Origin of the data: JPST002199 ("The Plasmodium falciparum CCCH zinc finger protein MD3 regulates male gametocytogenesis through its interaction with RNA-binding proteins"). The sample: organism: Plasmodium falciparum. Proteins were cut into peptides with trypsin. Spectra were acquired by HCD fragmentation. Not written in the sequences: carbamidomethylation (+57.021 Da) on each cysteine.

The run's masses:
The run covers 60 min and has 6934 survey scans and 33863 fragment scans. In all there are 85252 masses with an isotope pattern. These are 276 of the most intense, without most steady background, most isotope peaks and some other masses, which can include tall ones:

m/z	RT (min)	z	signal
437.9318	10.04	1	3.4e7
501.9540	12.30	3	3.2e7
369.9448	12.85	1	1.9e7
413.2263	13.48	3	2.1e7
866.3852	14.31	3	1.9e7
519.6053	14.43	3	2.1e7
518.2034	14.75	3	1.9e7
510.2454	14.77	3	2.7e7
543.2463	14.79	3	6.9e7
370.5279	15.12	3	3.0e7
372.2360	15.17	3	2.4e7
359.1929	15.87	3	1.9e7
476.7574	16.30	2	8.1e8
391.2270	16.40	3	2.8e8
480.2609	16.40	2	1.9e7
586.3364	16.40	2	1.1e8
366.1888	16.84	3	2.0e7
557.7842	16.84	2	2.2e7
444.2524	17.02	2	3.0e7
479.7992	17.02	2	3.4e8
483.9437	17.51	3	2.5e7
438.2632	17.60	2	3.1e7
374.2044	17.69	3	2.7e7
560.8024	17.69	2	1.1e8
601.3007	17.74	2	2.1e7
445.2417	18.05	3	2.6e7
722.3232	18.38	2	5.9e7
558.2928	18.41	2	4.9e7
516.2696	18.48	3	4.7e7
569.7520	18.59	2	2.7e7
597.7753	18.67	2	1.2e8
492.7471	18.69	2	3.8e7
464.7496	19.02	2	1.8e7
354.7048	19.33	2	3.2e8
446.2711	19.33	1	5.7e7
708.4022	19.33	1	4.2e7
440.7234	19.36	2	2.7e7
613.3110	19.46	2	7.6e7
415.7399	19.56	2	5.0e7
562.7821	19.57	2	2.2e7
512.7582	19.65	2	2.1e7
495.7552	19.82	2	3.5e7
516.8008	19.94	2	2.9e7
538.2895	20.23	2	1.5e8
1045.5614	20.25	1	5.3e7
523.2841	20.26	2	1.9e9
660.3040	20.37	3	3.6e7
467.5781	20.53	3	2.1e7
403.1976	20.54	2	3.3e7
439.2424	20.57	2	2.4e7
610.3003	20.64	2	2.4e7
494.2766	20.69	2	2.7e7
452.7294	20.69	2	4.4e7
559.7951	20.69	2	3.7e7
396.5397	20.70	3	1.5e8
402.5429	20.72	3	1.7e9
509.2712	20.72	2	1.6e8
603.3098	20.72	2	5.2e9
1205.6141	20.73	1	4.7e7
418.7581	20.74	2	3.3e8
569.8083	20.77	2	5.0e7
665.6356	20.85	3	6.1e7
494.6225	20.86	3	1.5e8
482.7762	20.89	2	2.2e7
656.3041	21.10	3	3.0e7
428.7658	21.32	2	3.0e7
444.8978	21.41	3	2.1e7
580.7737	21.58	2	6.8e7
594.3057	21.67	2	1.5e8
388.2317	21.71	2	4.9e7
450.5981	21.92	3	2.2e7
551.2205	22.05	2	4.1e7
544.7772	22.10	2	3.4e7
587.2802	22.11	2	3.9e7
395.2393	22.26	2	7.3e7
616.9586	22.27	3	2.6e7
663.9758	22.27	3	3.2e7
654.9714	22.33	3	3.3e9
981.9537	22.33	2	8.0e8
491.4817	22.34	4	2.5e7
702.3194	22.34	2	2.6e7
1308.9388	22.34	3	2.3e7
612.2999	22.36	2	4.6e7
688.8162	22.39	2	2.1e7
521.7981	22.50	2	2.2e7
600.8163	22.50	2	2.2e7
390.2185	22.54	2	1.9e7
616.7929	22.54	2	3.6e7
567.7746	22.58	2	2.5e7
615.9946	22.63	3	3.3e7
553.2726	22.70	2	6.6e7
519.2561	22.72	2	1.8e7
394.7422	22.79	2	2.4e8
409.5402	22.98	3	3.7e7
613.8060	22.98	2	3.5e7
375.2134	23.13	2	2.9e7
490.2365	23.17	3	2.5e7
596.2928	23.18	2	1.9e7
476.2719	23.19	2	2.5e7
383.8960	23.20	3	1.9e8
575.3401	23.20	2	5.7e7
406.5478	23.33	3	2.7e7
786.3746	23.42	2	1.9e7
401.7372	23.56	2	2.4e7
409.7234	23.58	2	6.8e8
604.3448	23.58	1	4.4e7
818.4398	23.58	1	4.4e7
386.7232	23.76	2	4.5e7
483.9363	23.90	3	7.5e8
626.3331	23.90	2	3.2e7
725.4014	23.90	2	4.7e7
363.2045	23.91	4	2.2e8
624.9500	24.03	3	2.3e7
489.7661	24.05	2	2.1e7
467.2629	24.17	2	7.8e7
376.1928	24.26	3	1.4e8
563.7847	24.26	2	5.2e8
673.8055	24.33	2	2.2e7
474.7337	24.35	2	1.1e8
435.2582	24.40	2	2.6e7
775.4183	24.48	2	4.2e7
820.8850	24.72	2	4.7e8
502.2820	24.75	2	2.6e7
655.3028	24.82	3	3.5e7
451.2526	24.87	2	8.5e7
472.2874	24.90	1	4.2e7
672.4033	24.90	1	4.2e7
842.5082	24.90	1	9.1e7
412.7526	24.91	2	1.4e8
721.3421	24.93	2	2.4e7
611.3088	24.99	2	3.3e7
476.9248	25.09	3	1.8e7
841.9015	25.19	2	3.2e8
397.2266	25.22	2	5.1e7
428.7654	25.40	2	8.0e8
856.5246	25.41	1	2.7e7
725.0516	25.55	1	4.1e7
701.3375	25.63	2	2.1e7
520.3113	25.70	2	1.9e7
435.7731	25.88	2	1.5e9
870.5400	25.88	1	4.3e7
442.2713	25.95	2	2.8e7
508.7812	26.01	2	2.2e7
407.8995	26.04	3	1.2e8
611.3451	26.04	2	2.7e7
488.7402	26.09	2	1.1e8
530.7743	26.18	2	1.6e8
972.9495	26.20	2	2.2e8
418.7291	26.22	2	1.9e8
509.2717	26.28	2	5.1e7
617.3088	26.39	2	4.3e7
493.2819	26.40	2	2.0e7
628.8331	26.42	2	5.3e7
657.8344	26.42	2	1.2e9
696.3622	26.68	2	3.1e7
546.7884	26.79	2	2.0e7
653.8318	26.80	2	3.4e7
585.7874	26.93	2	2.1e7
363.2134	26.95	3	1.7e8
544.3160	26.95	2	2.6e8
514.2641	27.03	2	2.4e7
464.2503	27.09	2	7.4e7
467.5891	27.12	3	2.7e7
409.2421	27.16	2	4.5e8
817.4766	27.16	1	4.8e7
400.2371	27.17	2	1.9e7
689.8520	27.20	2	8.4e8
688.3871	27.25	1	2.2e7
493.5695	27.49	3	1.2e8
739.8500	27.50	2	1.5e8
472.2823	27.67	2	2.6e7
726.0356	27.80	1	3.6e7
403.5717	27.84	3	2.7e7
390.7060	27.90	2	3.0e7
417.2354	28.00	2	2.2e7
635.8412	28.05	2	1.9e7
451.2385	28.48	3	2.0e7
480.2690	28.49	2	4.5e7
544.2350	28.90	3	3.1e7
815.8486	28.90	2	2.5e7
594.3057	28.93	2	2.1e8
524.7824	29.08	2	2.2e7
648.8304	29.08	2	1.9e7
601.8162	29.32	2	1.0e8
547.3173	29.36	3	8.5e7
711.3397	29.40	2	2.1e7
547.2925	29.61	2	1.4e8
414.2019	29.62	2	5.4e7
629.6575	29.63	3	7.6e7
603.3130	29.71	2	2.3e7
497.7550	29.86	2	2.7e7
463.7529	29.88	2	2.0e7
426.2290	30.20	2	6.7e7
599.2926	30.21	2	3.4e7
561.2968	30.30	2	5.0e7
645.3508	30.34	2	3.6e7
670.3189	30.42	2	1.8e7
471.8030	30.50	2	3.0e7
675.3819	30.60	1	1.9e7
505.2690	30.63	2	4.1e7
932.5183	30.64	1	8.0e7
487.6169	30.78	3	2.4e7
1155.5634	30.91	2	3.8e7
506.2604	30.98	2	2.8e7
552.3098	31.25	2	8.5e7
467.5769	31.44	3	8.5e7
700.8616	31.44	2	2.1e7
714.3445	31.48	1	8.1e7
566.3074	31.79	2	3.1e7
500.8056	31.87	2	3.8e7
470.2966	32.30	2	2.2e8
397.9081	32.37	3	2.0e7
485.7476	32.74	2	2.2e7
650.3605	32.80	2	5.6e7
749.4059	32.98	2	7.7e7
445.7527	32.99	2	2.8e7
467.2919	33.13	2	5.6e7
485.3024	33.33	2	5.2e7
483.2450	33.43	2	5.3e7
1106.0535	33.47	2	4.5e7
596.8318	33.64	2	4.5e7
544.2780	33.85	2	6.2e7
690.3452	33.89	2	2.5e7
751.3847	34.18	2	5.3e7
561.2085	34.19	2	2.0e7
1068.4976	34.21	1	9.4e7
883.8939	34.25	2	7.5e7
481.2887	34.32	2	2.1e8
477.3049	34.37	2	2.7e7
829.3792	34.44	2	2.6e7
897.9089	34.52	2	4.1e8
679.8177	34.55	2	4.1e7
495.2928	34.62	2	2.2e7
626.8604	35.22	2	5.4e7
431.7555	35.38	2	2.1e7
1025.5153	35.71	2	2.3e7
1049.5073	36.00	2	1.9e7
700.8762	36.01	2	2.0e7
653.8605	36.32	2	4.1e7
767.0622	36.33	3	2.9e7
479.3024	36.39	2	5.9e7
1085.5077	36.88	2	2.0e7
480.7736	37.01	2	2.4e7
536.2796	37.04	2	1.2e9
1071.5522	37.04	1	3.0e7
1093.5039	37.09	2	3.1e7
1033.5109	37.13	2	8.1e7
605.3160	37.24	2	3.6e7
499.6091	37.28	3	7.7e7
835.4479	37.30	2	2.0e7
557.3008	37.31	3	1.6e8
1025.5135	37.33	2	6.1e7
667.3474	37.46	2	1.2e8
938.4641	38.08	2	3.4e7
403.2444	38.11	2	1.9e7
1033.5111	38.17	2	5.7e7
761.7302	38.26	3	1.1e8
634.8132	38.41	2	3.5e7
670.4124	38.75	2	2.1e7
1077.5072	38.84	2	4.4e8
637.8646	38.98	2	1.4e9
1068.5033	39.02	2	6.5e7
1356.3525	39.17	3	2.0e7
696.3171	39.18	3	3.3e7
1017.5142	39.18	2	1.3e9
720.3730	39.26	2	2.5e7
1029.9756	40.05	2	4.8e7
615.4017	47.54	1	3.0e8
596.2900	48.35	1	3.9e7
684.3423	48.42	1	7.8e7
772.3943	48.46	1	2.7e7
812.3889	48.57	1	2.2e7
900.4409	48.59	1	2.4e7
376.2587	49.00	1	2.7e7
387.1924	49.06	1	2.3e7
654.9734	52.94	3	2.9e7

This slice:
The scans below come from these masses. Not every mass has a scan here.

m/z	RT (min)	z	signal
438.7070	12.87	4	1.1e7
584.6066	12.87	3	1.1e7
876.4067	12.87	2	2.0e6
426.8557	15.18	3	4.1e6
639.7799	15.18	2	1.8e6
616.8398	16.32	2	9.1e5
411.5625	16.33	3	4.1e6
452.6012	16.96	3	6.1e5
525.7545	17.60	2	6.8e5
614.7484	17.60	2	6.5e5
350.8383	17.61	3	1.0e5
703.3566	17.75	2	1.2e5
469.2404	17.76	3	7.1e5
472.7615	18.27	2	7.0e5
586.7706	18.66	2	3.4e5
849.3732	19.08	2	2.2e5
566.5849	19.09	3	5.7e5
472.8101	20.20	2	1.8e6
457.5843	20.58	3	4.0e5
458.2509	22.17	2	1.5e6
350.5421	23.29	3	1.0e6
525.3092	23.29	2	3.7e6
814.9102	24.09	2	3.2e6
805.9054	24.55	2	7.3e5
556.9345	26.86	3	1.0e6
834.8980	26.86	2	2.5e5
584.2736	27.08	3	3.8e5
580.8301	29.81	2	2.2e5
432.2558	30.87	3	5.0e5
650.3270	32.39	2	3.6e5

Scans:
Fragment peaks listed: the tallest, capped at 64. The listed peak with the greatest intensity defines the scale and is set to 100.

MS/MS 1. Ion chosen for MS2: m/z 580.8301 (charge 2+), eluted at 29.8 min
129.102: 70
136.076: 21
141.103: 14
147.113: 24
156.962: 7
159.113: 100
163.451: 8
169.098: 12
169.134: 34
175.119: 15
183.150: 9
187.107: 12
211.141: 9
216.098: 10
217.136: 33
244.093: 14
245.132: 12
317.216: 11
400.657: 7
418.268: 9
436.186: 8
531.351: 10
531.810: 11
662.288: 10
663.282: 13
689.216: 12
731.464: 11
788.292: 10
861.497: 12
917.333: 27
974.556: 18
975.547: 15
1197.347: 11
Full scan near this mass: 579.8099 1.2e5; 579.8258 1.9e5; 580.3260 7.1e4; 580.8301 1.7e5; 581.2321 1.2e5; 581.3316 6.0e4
Marked peaks:
147.113 y(1) +K
317.216 y(3) +GI
418.268 y(4) +T
531.351 y(5) +I
731.464 y(7) +SI
974.556 y(9) +NE
187.107 b(2) +SV
129.102 y(1)-H2O
169.098 b(2)-H2O
159.113 a(2)
What it could be: {"SVNESIITGIK": 0.99}

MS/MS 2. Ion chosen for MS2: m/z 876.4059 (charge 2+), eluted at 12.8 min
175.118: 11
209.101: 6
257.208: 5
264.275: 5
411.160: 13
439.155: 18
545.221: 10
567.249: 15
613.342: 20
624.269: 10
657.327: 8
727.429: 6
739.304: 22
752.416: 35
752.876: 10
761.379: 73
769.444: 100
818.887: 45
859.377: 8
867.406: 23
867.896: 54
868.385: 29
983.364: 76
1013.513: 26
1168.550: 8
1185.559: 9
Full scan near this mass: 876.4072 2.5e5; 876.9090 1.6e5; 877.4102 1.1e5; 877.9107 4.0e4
Marked peaks:
175.118 y(1) +R
769.444 y(6)
1013.513 y(8) +ED
1185.559 y(10) +GD
657.327 y(11)²⁺ +K
761.379 y(13)²⁺ +AH
818.887 y(14)²⁺ +D
439.155 b(4)
567.249 b(5) +K
624.269 b(6) +G
983.364 b(9) +DED
752.416 y(6)-NH3
411.160 a(4)
867.896 precursor-NH3²⁺
209.101 int. AH
What it could be: {"DDAHKGDEDPNRLNR": 0.99}

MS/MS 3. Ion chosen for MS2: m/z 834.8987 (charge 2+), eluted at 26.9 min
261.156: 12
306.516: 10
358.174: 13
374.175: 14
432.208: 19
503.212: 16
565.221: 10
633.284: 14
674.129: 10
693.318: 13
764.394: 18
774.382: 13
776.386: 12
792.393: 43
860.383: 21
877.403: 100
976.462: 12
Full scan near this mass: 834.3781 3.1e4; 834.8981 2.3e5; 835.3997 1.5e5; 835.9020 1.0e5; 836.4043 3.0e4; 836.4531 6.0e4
Marked peaks:
261.156 y(2) +NK
633.284 y(5) +EEN
877.403 y(7) +PF
976.462 y(8) +V
432.208 b(4)
693.318 b(6) +NF
792.393 b(7) +V
358.174 y(3)-NH3
860.383 y(7)-NH3
774.382 b(7)-H2O
764.394 a(7)
503.212 int. PFEE
What it could be: {"KSTDNFVPFEENNK": 0.90}

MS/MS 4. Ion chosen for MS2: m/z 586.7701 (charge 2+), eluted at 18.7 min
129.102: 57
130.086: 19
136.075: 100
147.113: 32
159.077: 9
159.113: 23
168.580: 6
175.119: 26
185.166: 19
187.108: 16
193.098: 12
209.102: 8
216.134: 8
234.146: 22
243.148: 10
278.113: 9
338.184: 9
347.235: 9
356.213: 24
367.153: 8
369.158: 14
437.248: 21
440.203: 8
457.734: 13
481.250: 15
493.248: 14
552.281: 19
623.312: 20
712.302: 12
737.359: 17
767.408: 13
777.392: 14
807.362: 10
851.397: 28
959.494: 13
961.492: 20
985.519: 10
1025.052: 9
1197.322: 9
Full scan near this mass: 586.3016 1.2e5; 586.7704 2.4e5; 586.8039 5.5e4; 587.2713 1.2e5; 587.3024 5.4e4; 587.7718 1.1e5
Marked peaks:
175.119 y(1) +R
338.184 y(2) +Y
437.248 y(3) +V
552.281 y(4) +D
623.312 y(5) +A
737.359 y(6) +N
851.397 y(7) +N
159.077 b(2) +TG
136.075 Imm-Y
What it could be: {"TGYNNADVYR": 0.99}

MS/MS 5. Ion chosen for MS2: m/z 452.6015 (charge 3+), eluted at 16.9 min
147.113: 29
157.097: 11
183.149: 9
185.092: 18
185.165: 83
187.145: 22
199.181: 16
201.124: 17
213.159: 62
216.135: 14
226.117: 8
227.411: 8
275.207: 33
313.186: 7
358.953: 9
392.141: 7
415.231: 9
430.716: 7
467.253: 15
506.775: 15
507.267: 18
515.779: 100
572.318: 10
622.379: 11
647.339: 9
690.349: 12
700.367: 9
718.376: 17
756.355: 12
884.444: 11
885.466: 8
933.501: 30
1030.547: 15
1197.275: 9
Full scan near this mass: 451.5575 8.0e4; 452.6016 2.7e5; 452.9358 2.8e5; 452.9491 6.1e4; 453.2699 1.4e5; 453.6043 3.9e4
Marked peaks:
147.113 y(1) +K
275.207 y(2) +K
647.339 y(5) +EQD
718.376 y(6) +A
933.501 y(8) +SK
467.253 y(8)²⁺
1030.547 y(9) +P
515.779 y(9)²⁺
572.318 y(10)²⁺ +I
213.159 b(2) +VL
700.367 y(6)-H2O
506.775 y(9)-H2O²⁺
507.267 y(9)-NH3²⁺
185.165 a(2)
157.097 int. PS-CO
185.092 int. PS
216.135 int. SK
313.186 int. PSK
What it could be: {"VLIPSKAEQDKK": 0.99}

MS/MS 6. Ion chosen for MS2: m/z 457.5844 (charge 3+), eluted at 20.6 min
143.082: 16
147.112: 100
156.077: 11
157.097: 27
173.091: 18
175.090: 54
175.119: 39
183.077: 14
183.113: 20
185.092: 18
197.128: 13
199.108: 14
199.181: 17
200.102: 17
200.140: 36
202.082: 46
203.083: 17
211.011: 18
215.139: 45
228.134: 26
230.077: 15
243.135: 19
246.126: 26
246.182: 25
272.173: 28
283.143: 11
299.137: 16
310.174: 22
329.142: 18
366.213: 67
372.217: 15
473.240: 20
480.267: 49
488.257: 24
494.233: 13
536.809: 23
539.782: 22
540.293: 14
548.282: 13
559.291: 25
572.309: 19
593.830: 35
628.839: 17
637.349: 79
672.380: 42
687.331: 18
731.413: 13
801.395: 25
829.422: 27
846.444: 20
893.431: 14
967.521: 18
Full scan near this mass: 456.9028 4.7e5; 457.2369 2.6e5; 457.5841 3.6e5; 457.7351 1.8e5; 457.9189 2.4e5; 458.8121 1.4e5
Marked peaks:
175.119 y(1) +R
272.173 y(2) +P
731.413 y(6)
366.213 y(6)²⁺
846.444 y(7) +D
480.267 y(8)²⁺ +I
536.809 y(9)²⁺ +I
593.830 y(10)²⁺ +N
637.349 y(11)²⁺ +S
185.092 b(2) +PS
299.137 b(3) +N
829.422 y(7)-NH3
628.839 y(11)-NH3²⁺
157.097 a(2)
What it could be: {"PSNIIDTTTRPR": 0.99}

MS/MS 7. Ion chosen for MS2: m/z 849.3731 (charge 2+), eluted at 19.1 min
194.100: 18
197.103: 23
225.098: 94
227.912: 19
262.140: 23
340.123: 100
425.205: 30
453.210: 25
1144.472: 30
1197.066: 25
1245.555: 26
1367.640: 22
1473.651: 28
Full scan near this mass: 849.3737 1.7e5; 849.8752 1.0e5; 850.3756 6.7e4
Marked peaks:
262.140 y(2) +DK
425.205 y(3) +Y
1144.472 y(9)
1245.555 y(10) +T
1473.651 y(12) +DI
225.098 b(2) +SH
340.123 b(3) +D
453.210 b(4) +I
197.103 a(2)
What it could be: {"SHDITYNNNDVYDK": 0.90}

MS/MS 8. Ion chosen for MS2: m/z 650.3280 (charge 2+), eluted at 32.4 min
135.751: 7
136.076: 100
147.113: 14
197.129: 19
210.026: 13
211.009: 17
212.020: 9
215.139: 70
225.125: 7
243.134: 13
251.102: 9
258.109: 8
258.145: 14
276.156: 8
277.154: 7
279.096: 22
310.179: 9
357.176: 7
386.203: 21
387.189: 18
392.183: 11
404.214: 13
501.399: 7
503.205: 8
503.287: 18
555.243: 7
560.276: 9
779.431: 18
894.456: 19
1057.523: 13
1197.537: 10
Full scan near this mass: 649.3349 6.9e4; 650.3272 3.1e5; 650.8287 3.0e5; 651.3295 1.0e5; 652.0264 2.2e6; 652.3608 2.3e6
Marked peaks:
147.113 y(1) +K
276.156 y(2) +E
404.214 y(3) +Q
503.287 y(4) +V
779.431 y(6) +YL
894.456 y(7) +D
1057.523 y(8) +Y
243.134 b(2) +EL
258.145 y(2)-H2O
386.203 y(3)-H2O
387.189 y(3)-NH3
225.125 b(2)-H2O
215.139 a(2)
251.102 int. YD-CO
258.109 int. QE
277.154 int. LY
279.096 int. YD
357.176 int. VQE
392.183 int. LYD
555.243 int. LYDY
136.076 Imm-Y
What it could be: {"ELYDYLVQEK": 0.99}

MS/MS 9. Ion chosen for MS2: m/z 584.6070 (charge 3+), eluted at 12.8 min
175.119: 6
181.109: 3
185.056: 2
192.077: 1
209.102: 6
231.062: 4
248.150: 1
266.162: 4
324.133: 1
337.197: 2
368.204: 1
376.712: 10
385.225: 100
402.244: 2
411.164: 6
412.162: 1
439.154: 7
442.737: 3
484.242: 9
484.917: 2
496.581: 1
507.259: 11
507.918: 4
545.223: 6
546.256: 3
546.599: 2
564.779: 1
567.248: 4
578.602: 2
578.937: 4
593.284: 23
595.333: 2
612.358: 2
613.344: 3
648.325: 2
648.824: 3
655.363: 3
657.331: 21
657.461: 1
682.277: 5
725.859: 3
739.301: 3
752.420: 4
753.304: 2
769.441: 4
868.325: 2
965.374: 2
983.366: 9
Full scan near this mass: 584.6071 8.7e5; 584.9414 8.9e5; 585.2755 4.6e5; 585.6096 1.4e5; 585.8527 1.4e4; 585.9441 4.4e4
The same neutral mass as scan 2, at another charge and at about the same time. Recurring here: that scan's b(4), b(5), b(9), y(1), y(6) and y(11)²⁺.
Marked peaks:
175.119 y(1) +R
402.244 y(3) +LN
769.441 y(6) +PNR
385.225 y(6)²⁺
442.737 y(7)²⁺ +D
507.259 y(8)²⁺ +E
564.779 y(9)²⁺ +D
593.284 y(10)²⁺ +G
657.331 y(11)²⁺ +K
725.859 y(12)²⁺ +H
484.242 y(12)³⁺
507.918 y(13)³⁺ +A
231.062 b(2) +DD
439.154 b(4) +AH
567.248 b(5) +K
739.301 b(7) +GD
983.366 b(9) +ED
655.363 y(5)-NH3
752.420 y(6)-NH3
376.712 y(6)-NH3²⁺
648.325 y(11)-H2O²⁺
648.824 y(11)-NH3²⁺
411.164 a(4)
578.602 precursor-H2O³⁺
578.937 precursor-NH3³⁺
181.109 int. AH-CO
209.102 int. AH
266.162 int. HK
337.197 int. AHK
368.204 int. PNR
595.333 int. PNRLN
What it could be: {"DDAHKGDEDPNRLNR": 0.99}

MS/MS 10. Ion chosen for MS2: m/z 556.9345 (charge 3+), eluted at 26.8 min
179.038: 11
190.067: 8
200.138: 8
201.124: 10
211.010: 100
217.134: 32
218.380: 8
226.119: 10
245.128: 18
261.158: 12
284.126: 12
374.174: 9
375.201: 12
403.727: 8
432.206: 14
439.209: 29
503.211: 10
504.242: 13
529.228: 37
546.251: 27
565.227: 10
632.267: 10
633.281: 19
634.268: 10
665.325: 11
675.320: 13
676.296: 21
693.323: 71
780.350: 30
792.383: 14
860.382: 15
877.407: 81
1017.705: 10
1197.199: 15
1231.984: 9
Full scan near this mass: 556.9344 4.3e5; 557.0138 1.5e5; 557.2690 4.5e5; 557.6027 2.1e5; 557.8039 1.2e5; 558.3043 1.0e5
Same neutral mass as scan 3, at another charge and at about the same time. Shared peaks include scan 3's b(4), b(6), b(7), y(2), y(5) and y(7).
Marked peaks:
261.158 y(2) +NK
375.201 y(3) +N
504.242 y(4) +E
633.281 y(5) +E
780.350 y(6) +F
877.407 y(7) +P
439.209 y(7)²⁺
432.206 b(4)
546.251 b(5) +N
693.323 b(6) +F
792.383 b(7) +V
860.382 y(7)-NH3
529.228 b(5)-NH3
675.320 b(6)-H2O
676.296 b(6)-NH3
665.325 a(6)
217.134 int. PF-CO
245.128 int. PF
374.174 int. PFE
503.211 int. PFEE
What it could be: {"KSTDNFVPFEENNK": 0.99}

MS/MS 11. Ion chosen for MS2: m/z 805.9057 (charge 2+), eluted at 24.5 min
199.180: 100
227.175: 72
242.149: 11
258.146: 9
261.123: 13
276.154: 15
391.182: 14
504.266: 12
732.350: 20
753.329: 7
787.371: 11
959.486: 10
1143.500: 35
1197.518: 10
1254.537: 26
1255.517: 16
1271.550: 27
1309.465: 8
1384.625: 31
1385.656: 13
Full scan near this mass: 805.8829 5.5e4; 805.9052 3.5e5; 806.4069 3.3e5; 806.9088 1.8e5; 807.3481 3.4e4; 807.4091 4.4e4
Marked peaks:
276.154 y(2) +EK
391.182 y(3) +D
504.266 y(4) +L
732.350 y(6) +NN
1143.500 y(10)
1271.550 y(11) +Q
1384.625 y(12) +I
227.175 b(2) +II
258.146 y(2)-H2O
199.180 a(2)
242.149 int. IQ
What it could be: {"IIIQD(-18.01)GQENNLDEK": 0.70, "IIIQDGQE(-18.01)NNLDEK": 0.15}

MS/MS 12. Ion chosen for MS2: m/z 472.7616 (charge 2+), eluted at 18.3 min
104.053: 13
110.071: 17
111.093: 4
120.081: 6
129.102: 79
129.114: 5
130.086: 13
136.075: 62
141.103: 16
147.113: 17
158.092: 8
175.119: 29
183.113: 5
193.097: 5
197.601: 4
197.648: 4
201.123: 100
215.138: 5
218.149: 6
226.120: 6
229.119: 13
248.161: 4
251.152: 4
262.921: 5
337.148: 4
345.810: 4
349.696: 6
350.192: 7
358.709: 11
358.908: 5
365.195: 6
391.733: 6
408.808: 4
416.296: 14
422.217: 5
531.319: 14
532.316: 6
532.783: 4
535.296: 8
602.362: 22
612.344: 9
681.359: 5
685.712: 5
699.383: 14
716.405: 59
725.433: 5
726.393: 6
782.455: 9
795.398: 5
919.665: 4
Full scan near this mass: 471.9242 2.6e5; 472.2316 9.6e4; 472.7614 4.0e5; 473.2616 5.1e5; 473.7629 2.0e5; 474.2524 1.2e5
Marked peaks:
175.119 y(1) +R
416.296 y(3) +LK
602.362 y(5) +AD
716.405 y(6) +N
358.709 y(6)²⁺
229.119 b(2) +DI
158.092 y(1)-NH3
699.383 y(6)-NH3
350.192 y(6)-NH3²⁺
201.123 a(2)
129.114 Imm-R
What it could be: {"DINADLKR": 0.90}

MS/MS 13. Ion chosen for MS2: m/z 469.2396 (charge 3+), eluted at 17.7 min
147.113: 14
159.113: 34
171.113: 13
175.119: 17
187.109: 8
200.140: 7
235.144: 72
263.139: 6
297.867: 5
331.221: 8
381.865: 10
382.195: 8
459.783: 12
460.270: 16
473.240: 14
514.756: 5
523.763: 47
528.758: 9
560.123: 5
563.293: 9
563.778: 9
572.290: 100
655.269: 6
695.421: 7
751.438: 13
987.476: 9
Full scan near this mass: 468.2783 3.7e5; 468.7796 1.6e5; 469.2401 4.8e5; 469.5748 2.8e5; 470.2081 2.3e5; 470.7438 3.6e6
Marked peaks:
175.119 y(1) +R
331.221 y(2) +R
473.240 y(7)²⁺
523.763 y(8)²⁺ +T
572.290 y(9)²⁺ +P
381.865 y(9)³⁺
263.139 b(2) +YV
514.756 y(8)-H2O²⁺
563.293 y(9)-H2O²⁺
563.778 y(9)-NH3²⁺
235.144 a(2)
What it could be: {"YVPTQEEVERR": 0.99}

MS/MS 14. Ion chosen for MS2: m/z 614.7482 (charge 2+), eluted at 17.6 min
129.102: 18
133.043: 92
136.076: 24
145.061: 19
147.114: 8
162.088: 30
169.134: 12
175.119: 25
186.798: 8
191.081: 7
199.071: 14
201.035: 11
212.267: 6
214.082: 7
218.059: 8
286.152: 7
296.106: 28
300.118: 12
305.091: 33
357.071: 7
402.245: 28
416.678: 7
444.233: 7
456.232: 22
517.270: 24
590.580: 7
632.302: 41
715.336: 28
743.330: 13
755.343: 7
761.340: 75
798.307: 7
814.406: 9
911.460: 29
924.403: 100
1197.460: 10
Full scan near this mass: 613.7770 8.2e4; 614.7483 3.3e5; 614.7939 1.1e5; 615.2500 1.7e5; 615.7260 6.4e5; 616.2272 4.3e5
Marked peaks:
175.119 y(1) +R
402.245 y(3) +IN
517.270 y(4) +D
632.302 y(5) +D
761.340 y(6) +E
924.403 y(7) +Y
145.061 b(2) +SG
305.091 b(3) +C
743.330 y(6)-H2O
218.059 int. GC
133.043 Imm-C(cam)
136.076 Imm-Y
What it could be: {"SGCYEDDINR": 0.85, "SGCYEDDLNR": 0.15}

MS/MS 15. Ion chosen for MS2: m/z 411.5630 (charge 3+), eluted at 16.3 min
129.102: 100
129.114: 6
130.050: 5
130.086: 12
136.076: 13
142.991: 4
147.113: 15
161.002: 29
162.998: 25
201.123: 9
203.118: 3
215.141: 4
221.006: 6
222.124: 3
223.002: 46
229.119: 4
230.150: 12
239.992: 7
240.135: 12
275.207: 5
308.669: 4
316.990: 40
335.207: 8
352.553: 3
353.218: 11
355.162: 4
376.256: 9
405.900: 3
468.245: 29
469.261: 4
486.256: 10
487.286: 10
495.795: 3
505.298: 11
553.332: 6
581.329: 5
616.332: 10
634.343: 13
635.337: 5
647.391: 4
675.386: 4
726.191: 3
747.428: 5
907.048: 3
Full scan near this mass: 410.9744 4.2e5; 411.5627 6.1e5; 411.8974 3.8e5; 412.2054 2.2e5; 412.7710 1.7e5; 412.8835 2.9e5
Marked peaks:
147.113 y(1) +K
275.207 y(2) +K
376.256 y(3) +T
505.298 y(4) +E
634.343 y(5) +E
747.428 y(6) +I
486.256 b(4)
129.102 y(1)-H2O
130.086 y(1)-NH3
487.286 y(4)-H2O
616.332 y(5)-H2O
308.669 y(5)-H2O²⁺
240.135 b(2)-H2O
353.218 b(3)-H2O
468.245 b(4)-H2O
581.329 b(5)-H2O
230.150 a(2)
What it could be: {"EKLDIEETKK": 0.99}

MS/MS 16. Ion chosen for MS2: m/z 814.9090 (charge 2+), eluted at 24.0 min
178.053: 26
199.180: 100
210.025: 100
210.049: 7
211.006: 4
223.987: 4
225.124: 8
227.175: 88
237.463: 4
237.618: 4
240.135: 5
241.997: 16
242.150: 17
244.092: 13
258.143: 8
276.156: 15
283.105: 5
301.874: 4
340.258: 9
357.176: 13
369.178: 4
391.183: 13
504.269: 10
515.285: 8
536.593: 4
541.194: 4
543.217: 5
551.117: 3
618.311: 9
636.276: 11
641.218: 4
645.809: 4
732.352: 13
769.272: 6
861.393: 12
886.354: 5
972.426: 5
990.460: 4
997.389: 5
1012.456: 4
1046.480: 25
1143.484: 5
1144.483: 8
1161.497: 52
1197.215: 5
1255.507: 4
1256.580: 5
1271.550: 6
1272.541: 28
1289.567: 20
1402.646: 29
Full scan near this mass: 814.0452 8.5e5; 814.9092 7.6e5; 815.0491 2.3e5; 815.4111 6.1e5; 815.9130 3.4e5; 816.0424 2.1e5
Marked peaks:
276.156 y(2) +EK
391.183 y(3) +D
504.269 y(4) +L
618.311 y(5) +N
732.352 y(6) +N
861.393 y(7) +E
1046.480 y(9) +GQ
1161.497 y(10) +D
1289.567 y(11) +Q
1402.646 y(12) +I
227.175 b(2) +II
340.258 b(3) +I
258.143 y(2)-H2O
972.426 y(8)-NH3
1143.484 y(10)-H2O
1144.483 y(10)-NH3
1271.550 y(11)-H2O
1272.541 y(11)-NH3
636.276 y(11)-H2O²⁺
199.180 a(2)
242.150 int. IQ
244.092 int. QD
357.176 int. IQD
What it could be: {"IIIQDGQENNLDEK": 0.99}

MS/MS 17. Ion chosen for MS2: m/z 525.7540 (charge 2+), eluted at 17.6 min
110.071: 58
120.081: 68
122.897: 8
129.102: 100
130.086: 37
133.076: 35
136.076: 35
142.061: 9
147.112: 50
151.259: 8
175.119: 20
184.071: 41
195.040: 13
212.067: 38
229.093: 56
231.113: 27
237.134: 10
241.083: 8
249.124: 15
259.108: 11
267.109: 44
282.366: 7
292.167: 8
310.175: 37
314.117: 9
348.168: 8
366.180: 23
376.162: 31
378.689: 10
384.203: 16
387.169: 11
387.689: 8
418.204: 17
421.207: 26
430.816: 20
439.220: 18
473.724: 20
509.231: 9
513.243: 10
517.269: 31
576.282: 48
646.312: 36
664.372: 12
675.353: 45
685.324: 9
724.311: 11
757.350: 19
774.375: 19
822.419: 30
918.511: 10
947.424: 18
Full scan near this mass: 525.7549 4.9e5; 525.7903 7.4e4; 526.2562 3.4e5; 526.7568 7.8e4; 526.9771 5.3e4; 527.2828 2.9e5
Marked peaks:
147.112 y(1) +K
310.175 y(2) +Y
439.220 y(3) +E
576.282 y(4) +H
675.353 y(5) +V
822.419 y(6) +F
229.093 b(2) +NN
376.162 b(3) +F
129.102 y(1)-H2O
130.086 y(1)-NH3
292.167 y(2)-H2O
421.207 y(3)-H2O
212.067 b(2)-NH3
724.311 b(6)-NH3
348.168 a(3)
237.134 int. VH
267.109 int. HE
366.180 int. VHE
384.203 int. FVH
110.071 Imm-H
120.081 Imm-F
136.076 Imm-Y
What it could be: {"NNFVHEYK": 0.99}

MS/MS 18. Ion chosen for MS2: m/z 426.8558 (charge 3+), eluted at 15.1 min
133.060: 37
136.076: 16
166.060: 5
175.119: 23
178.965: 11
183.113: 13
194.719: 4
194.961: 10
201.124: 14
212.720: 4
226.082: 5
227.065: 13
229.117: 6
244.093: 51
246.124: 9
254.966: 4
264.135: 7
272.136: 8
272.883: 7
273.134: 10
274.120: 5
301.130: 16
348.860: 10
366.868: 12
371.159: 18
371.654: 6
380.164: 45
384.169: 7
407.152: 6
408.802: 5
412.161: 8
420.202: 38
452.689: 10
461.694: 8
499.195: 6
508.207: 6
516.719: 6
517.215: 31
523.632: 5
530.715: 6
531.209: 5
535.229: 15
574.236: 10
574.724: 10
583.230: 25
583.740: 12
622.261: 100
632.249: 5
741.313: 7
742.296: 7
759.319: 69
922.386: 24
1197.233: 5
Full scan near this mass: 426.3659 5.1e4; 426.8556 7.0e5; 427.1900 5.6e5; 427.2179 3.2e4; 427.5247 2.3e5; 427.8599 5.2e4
Marked peaks:
175.119 y(1) +R
420.202 y(3) +MN
535.229 y(4) +D
622.261 y(5) +S
759.319 y(6) +H
380.164 y(6)²⁺
922.386 y(7) +Y
461.694 y(7)²⁺
583.230 y(9)²⁺ +DQ
229.117 b(2) +LD
272.136 y(2)-NH3
517.215 y(4)-H2O
741.313 y(6)-H2O
742.296 y(6)-NH3
371.159 y(6)-H2O²⁺
371.654 y(6)-NH3²⁺
452.689 y(7)-H2O²⁺
516.719 y(8)-H2O²⁺
574.236 y(9)-H2O²⁺
574.724 y(9)-NH3²⁺
201.124 a(2)
244.093 int. DQ
273.134 int. YH-CO
301.130 int. YH
136.076 Imm-Y
What it could be: {"LDQYHSDMNR": 0.99}

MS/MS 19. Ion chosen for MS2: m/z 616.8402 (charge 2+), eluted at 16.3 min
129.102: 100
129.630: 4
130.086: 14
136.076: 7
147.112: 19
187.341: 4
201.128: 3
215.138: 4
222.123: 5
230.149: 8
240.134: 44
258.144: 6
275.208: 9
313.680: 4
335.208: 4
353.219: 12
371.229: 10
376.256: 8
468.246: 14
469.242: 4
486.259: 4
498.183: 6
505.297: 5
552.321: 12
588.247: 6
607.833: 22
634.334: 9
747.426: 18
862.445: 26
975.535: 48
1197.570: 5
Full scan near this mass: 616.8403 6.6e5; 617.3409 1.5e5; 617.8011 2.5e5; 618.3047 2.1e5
The same neutral mass as scan 15, at another charge and at about the same time. The peaks in common include scan 15's b(4), y(1), y(2), y(3), y(4), y(5) and y(6).
Marked peaks:
147.112 y(1) +K
275.208 y(2) +K
376.256 y(3) +T
505.297 y(4) +E
634.334 y(5) +E
747.426 y(6) +I
862.445 y(7) +D
975.535 y(8) +L
552.321 y(9)²⁺ +K
258.144 b(2) +EK
371.229 b(3) +L
486.259 b(4) +D
129.102 y(1)-H2O
130.086 y(1)-NH3
240.134 b(2)-H2O
353.219 b(3)-H2O
468.246 b(4)-H2O
230.149 a(2)
607.833 precursor-H2O²⁺
What it could be: {"EKLDIEETKK": 0.99}

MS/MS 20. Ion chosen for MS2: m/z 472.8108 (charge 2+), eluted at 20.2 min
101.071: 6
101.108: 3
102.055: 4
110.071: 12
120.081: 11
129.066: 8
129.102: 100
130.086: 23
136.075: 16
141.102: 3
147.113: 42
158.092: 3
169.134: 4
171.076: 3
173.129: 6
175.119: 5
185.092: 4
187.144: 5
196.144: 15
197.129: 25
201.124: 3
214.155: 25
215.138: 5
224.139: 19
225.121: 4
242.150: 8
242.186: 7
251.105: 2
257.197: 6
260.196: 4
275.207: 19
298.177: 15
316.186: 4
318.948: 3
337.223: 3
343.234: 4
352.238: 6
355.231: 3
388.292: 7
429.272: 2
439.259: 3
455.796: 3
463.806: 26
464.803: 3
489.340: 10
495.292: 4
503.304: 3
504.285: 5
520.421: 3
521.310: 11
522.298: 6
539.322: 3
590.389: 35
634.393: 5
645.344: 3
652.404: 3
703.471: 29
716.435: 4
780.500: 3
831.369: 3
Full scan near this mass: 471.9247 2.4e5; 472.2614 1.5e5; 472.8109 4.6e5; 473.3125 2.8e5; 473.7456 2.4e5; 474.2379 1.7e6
Marked peaks:
147.113 y(1) +K
275.207 y(2) +K
388.292 y(3) +I
489.340 y(4) +T
590.389 y(5) +T
703.471 y(6) +I
352.238 y(6)²⁺
242.150 b(2) +QL
355.231 b(3) +I
129.102 y(1)-H2O
130.086 y(1)-NH3
257.197 y(2)-H2O
343.234 y(6)-H2O²⁺
224.139 b(2)-H2O
225.121 b(2)-NH3
337.223 b(3)-H2O
439.259 b(4)-NH3
539.322 b(5)-H2O
652.404 b(6)-H2O
780.500 b(7)-H2O
101.071 a(1)
214.155 a(2)
463.806 precursor-H2O²⁺
187.144 int. IT-CO
197.129 int. IT-H2O
215.138 int. IT
242.186 int. IK
298.177 int. ITT-H2O
316.186 int. ITT
429.272 int. LITT
101.108 Imm-K
What it could be: {"QLITTIKK": 0.99}

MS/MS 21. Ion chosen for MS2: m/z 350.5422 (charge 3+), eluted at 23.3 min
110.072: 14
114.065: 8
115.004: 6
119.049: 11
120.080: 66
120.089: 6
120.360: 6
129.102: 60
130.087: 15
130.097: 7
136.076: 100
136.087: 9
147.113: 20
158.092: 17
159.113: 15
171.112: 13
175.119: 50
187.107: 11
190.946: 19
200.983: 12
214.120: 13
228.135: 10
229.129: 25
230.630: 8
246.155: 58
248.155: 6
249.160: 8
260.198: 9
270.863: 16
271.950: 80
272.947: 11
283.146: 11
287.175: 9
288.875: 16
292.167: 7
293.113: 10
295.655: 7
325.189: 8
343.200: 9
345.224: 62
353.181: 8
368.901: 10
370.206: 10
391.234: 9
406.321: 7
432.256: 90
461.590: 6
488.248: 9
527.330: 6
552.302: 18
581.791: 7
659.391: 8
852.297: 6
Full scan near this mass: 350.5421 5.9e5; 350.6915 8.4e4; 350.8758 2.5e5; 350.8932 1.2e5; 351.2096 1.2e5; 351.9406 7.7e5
Marked peaks:
175.119 y(1) +R
246.155 y(2) +A
345.224 y(3) +V
432.256 y(4) +S
292.167 b(2) +YK
391.234 b(3) +V
158.092 y(1)-NH3
229.129 y(2)-NH3
527.330 y(5)-H2O
488.248 b(4)-NH3
159.113 int. SV-CO
171.112 int. VA
187.107 int. SV
214.120 int. VN
228.135 int. NL
136.076 Imm-Y
What it could be: {"YKVNLSVAR": 0.98}

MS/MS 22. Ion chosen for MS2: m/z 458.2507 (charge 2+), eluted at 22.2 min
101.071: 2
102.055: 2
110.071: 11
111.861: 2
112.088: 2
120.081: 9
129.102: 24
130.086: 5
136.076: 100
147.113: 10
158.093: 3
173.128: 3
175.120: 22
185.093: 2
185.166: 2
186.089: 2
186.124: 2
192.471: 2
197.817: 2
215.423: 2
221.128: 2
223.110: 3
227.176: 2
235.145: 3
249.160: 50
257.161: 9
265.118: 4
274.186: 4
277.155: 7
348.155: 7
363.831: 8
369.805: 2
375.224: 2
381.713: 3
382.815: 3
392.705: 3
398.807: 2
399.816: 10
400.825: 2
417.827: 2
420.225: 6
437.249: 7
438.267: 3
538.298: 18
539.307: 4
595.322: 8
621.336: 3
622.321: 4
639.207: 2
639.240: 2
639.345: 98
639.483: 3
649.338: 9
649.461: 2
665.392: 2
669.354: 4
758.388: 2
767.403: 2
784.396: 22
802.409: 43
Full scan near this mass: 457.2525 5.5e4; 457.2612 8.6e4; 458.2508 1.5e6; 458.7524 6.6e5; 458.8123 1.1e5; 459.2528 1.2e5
Marked peaks:
175.120 y(1) +R
274.186 y(2) +V
437.249 y(3) +Y
538.298 y(4) +T
639.345 y(5) +T
802.409 y(6) +Y
277.155 b(2) +IY
158.093 y(1)-NH3
257.161 y(2)-NH3
420.225 y(3)-NH3
621.336 y(5)-H2O
622.321 y(5)-NH3
784.396 y(6)-H2O
392.705 y(6)-H2O²⁺
249.160 a(2)
265.118 int. YT
136.076 Imm-Y
What it could be: {"IYTTYVR": 0.99}

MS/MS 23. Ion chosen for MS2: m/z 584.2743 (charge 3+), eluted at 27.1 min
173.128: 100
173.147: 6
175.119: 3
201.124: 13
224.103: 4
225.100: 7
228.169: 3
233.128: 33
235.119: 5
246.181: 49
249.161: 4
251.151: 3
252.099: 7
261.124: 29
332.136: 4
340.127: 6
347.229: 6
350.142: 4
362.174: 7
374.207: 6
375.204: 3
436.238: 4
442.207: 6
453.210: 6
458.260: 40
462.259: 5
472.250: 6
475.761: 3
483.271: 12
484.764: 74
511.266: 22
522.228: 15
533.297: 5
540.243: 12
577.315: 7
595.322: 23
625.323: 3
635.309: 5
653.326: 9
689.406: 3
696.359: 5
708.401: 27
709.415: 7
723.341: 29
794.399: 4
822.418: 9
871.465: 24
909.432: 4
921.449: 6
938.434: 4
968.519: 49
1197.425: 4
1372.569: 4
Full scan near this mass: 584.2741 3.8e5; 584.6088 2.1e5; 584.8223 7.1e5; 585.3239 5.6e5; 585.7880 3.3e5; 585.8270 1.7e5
Marked peaks:
347.229 y(3) +SLK
462.259 y(4) +D
533.297 y(5) +A
696.359 y(6) +Y
225.100 b(2) +HS
340.127 b(3) +D
453.210 b(4) +I
540.243 b(5) +S
653.326 b(6) +L
921.449 y(8)-NH3
522.228 b(5)-H2O
635.309 b(6)-H2O
What it could be: {"HSDISLCQNYADSLK": 0.90}
Another precursor seems to contribute: SIPYIHPDVK/2 at m/z 584.82, with b(2) 201.124, y(2) 246.181, y(4) 458.260, y(5) 595.322, y(7) 871.465, y(8) 968.519

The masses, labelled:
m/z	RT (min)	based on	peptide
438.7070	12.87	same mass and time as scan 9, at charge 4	DDAHKGDEDPNRLNR
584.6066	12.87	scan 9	DDAHKGDEDPNRLNR
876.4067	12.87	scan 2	DDAHKGDEDPNRLNR
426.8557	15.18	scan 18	LDQYHSDMNR
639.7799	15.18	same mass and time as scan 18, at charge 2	LDQYHSDMNR
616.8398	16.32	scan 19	EKLDIEETKK
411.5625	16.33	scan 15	EKLDIEETKK
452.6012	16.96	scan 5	VLIPSKAEQDKK
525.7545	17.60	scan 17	NNFVHEYK
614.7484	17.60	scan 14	SGCYEDDINR
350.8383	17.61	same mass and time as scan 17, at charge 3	NNFVHEYK
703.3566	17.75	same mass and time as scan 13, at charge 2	YVPTQEEVERR
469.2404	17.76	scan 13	YVPTQEEVERR
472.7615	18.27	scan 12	DINADLKR
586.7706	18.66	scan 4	TGYNNADVYR
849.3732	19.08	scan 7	SHDITYNNNDVYDK
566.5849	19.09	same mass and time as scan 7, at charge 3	SHDITYNNNDVYDK
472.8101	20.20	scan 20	QLITTIKK
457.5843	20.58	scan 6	PSNIIDTTTRPR
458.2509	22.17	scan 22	IYTTYVR
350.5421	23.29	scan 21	YKVNLSVAR
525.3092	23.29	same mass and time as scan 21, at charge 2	YKVNLSVAR
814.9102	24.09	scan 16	IIIQDGQENNLDEK
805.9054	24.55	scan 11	IIIQD(-18.01)GQENNLDEK (site uncertain)
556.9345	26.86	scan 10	KSTDNFVPFEENNK
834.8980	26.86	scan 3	KSTDNFVPFEENNK
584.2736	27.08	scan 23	HSDISLCQNYADSLK
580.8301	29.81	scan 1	SVNESIITGIK
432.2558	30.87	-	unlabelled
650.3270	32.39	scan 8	ELYDYLVQEK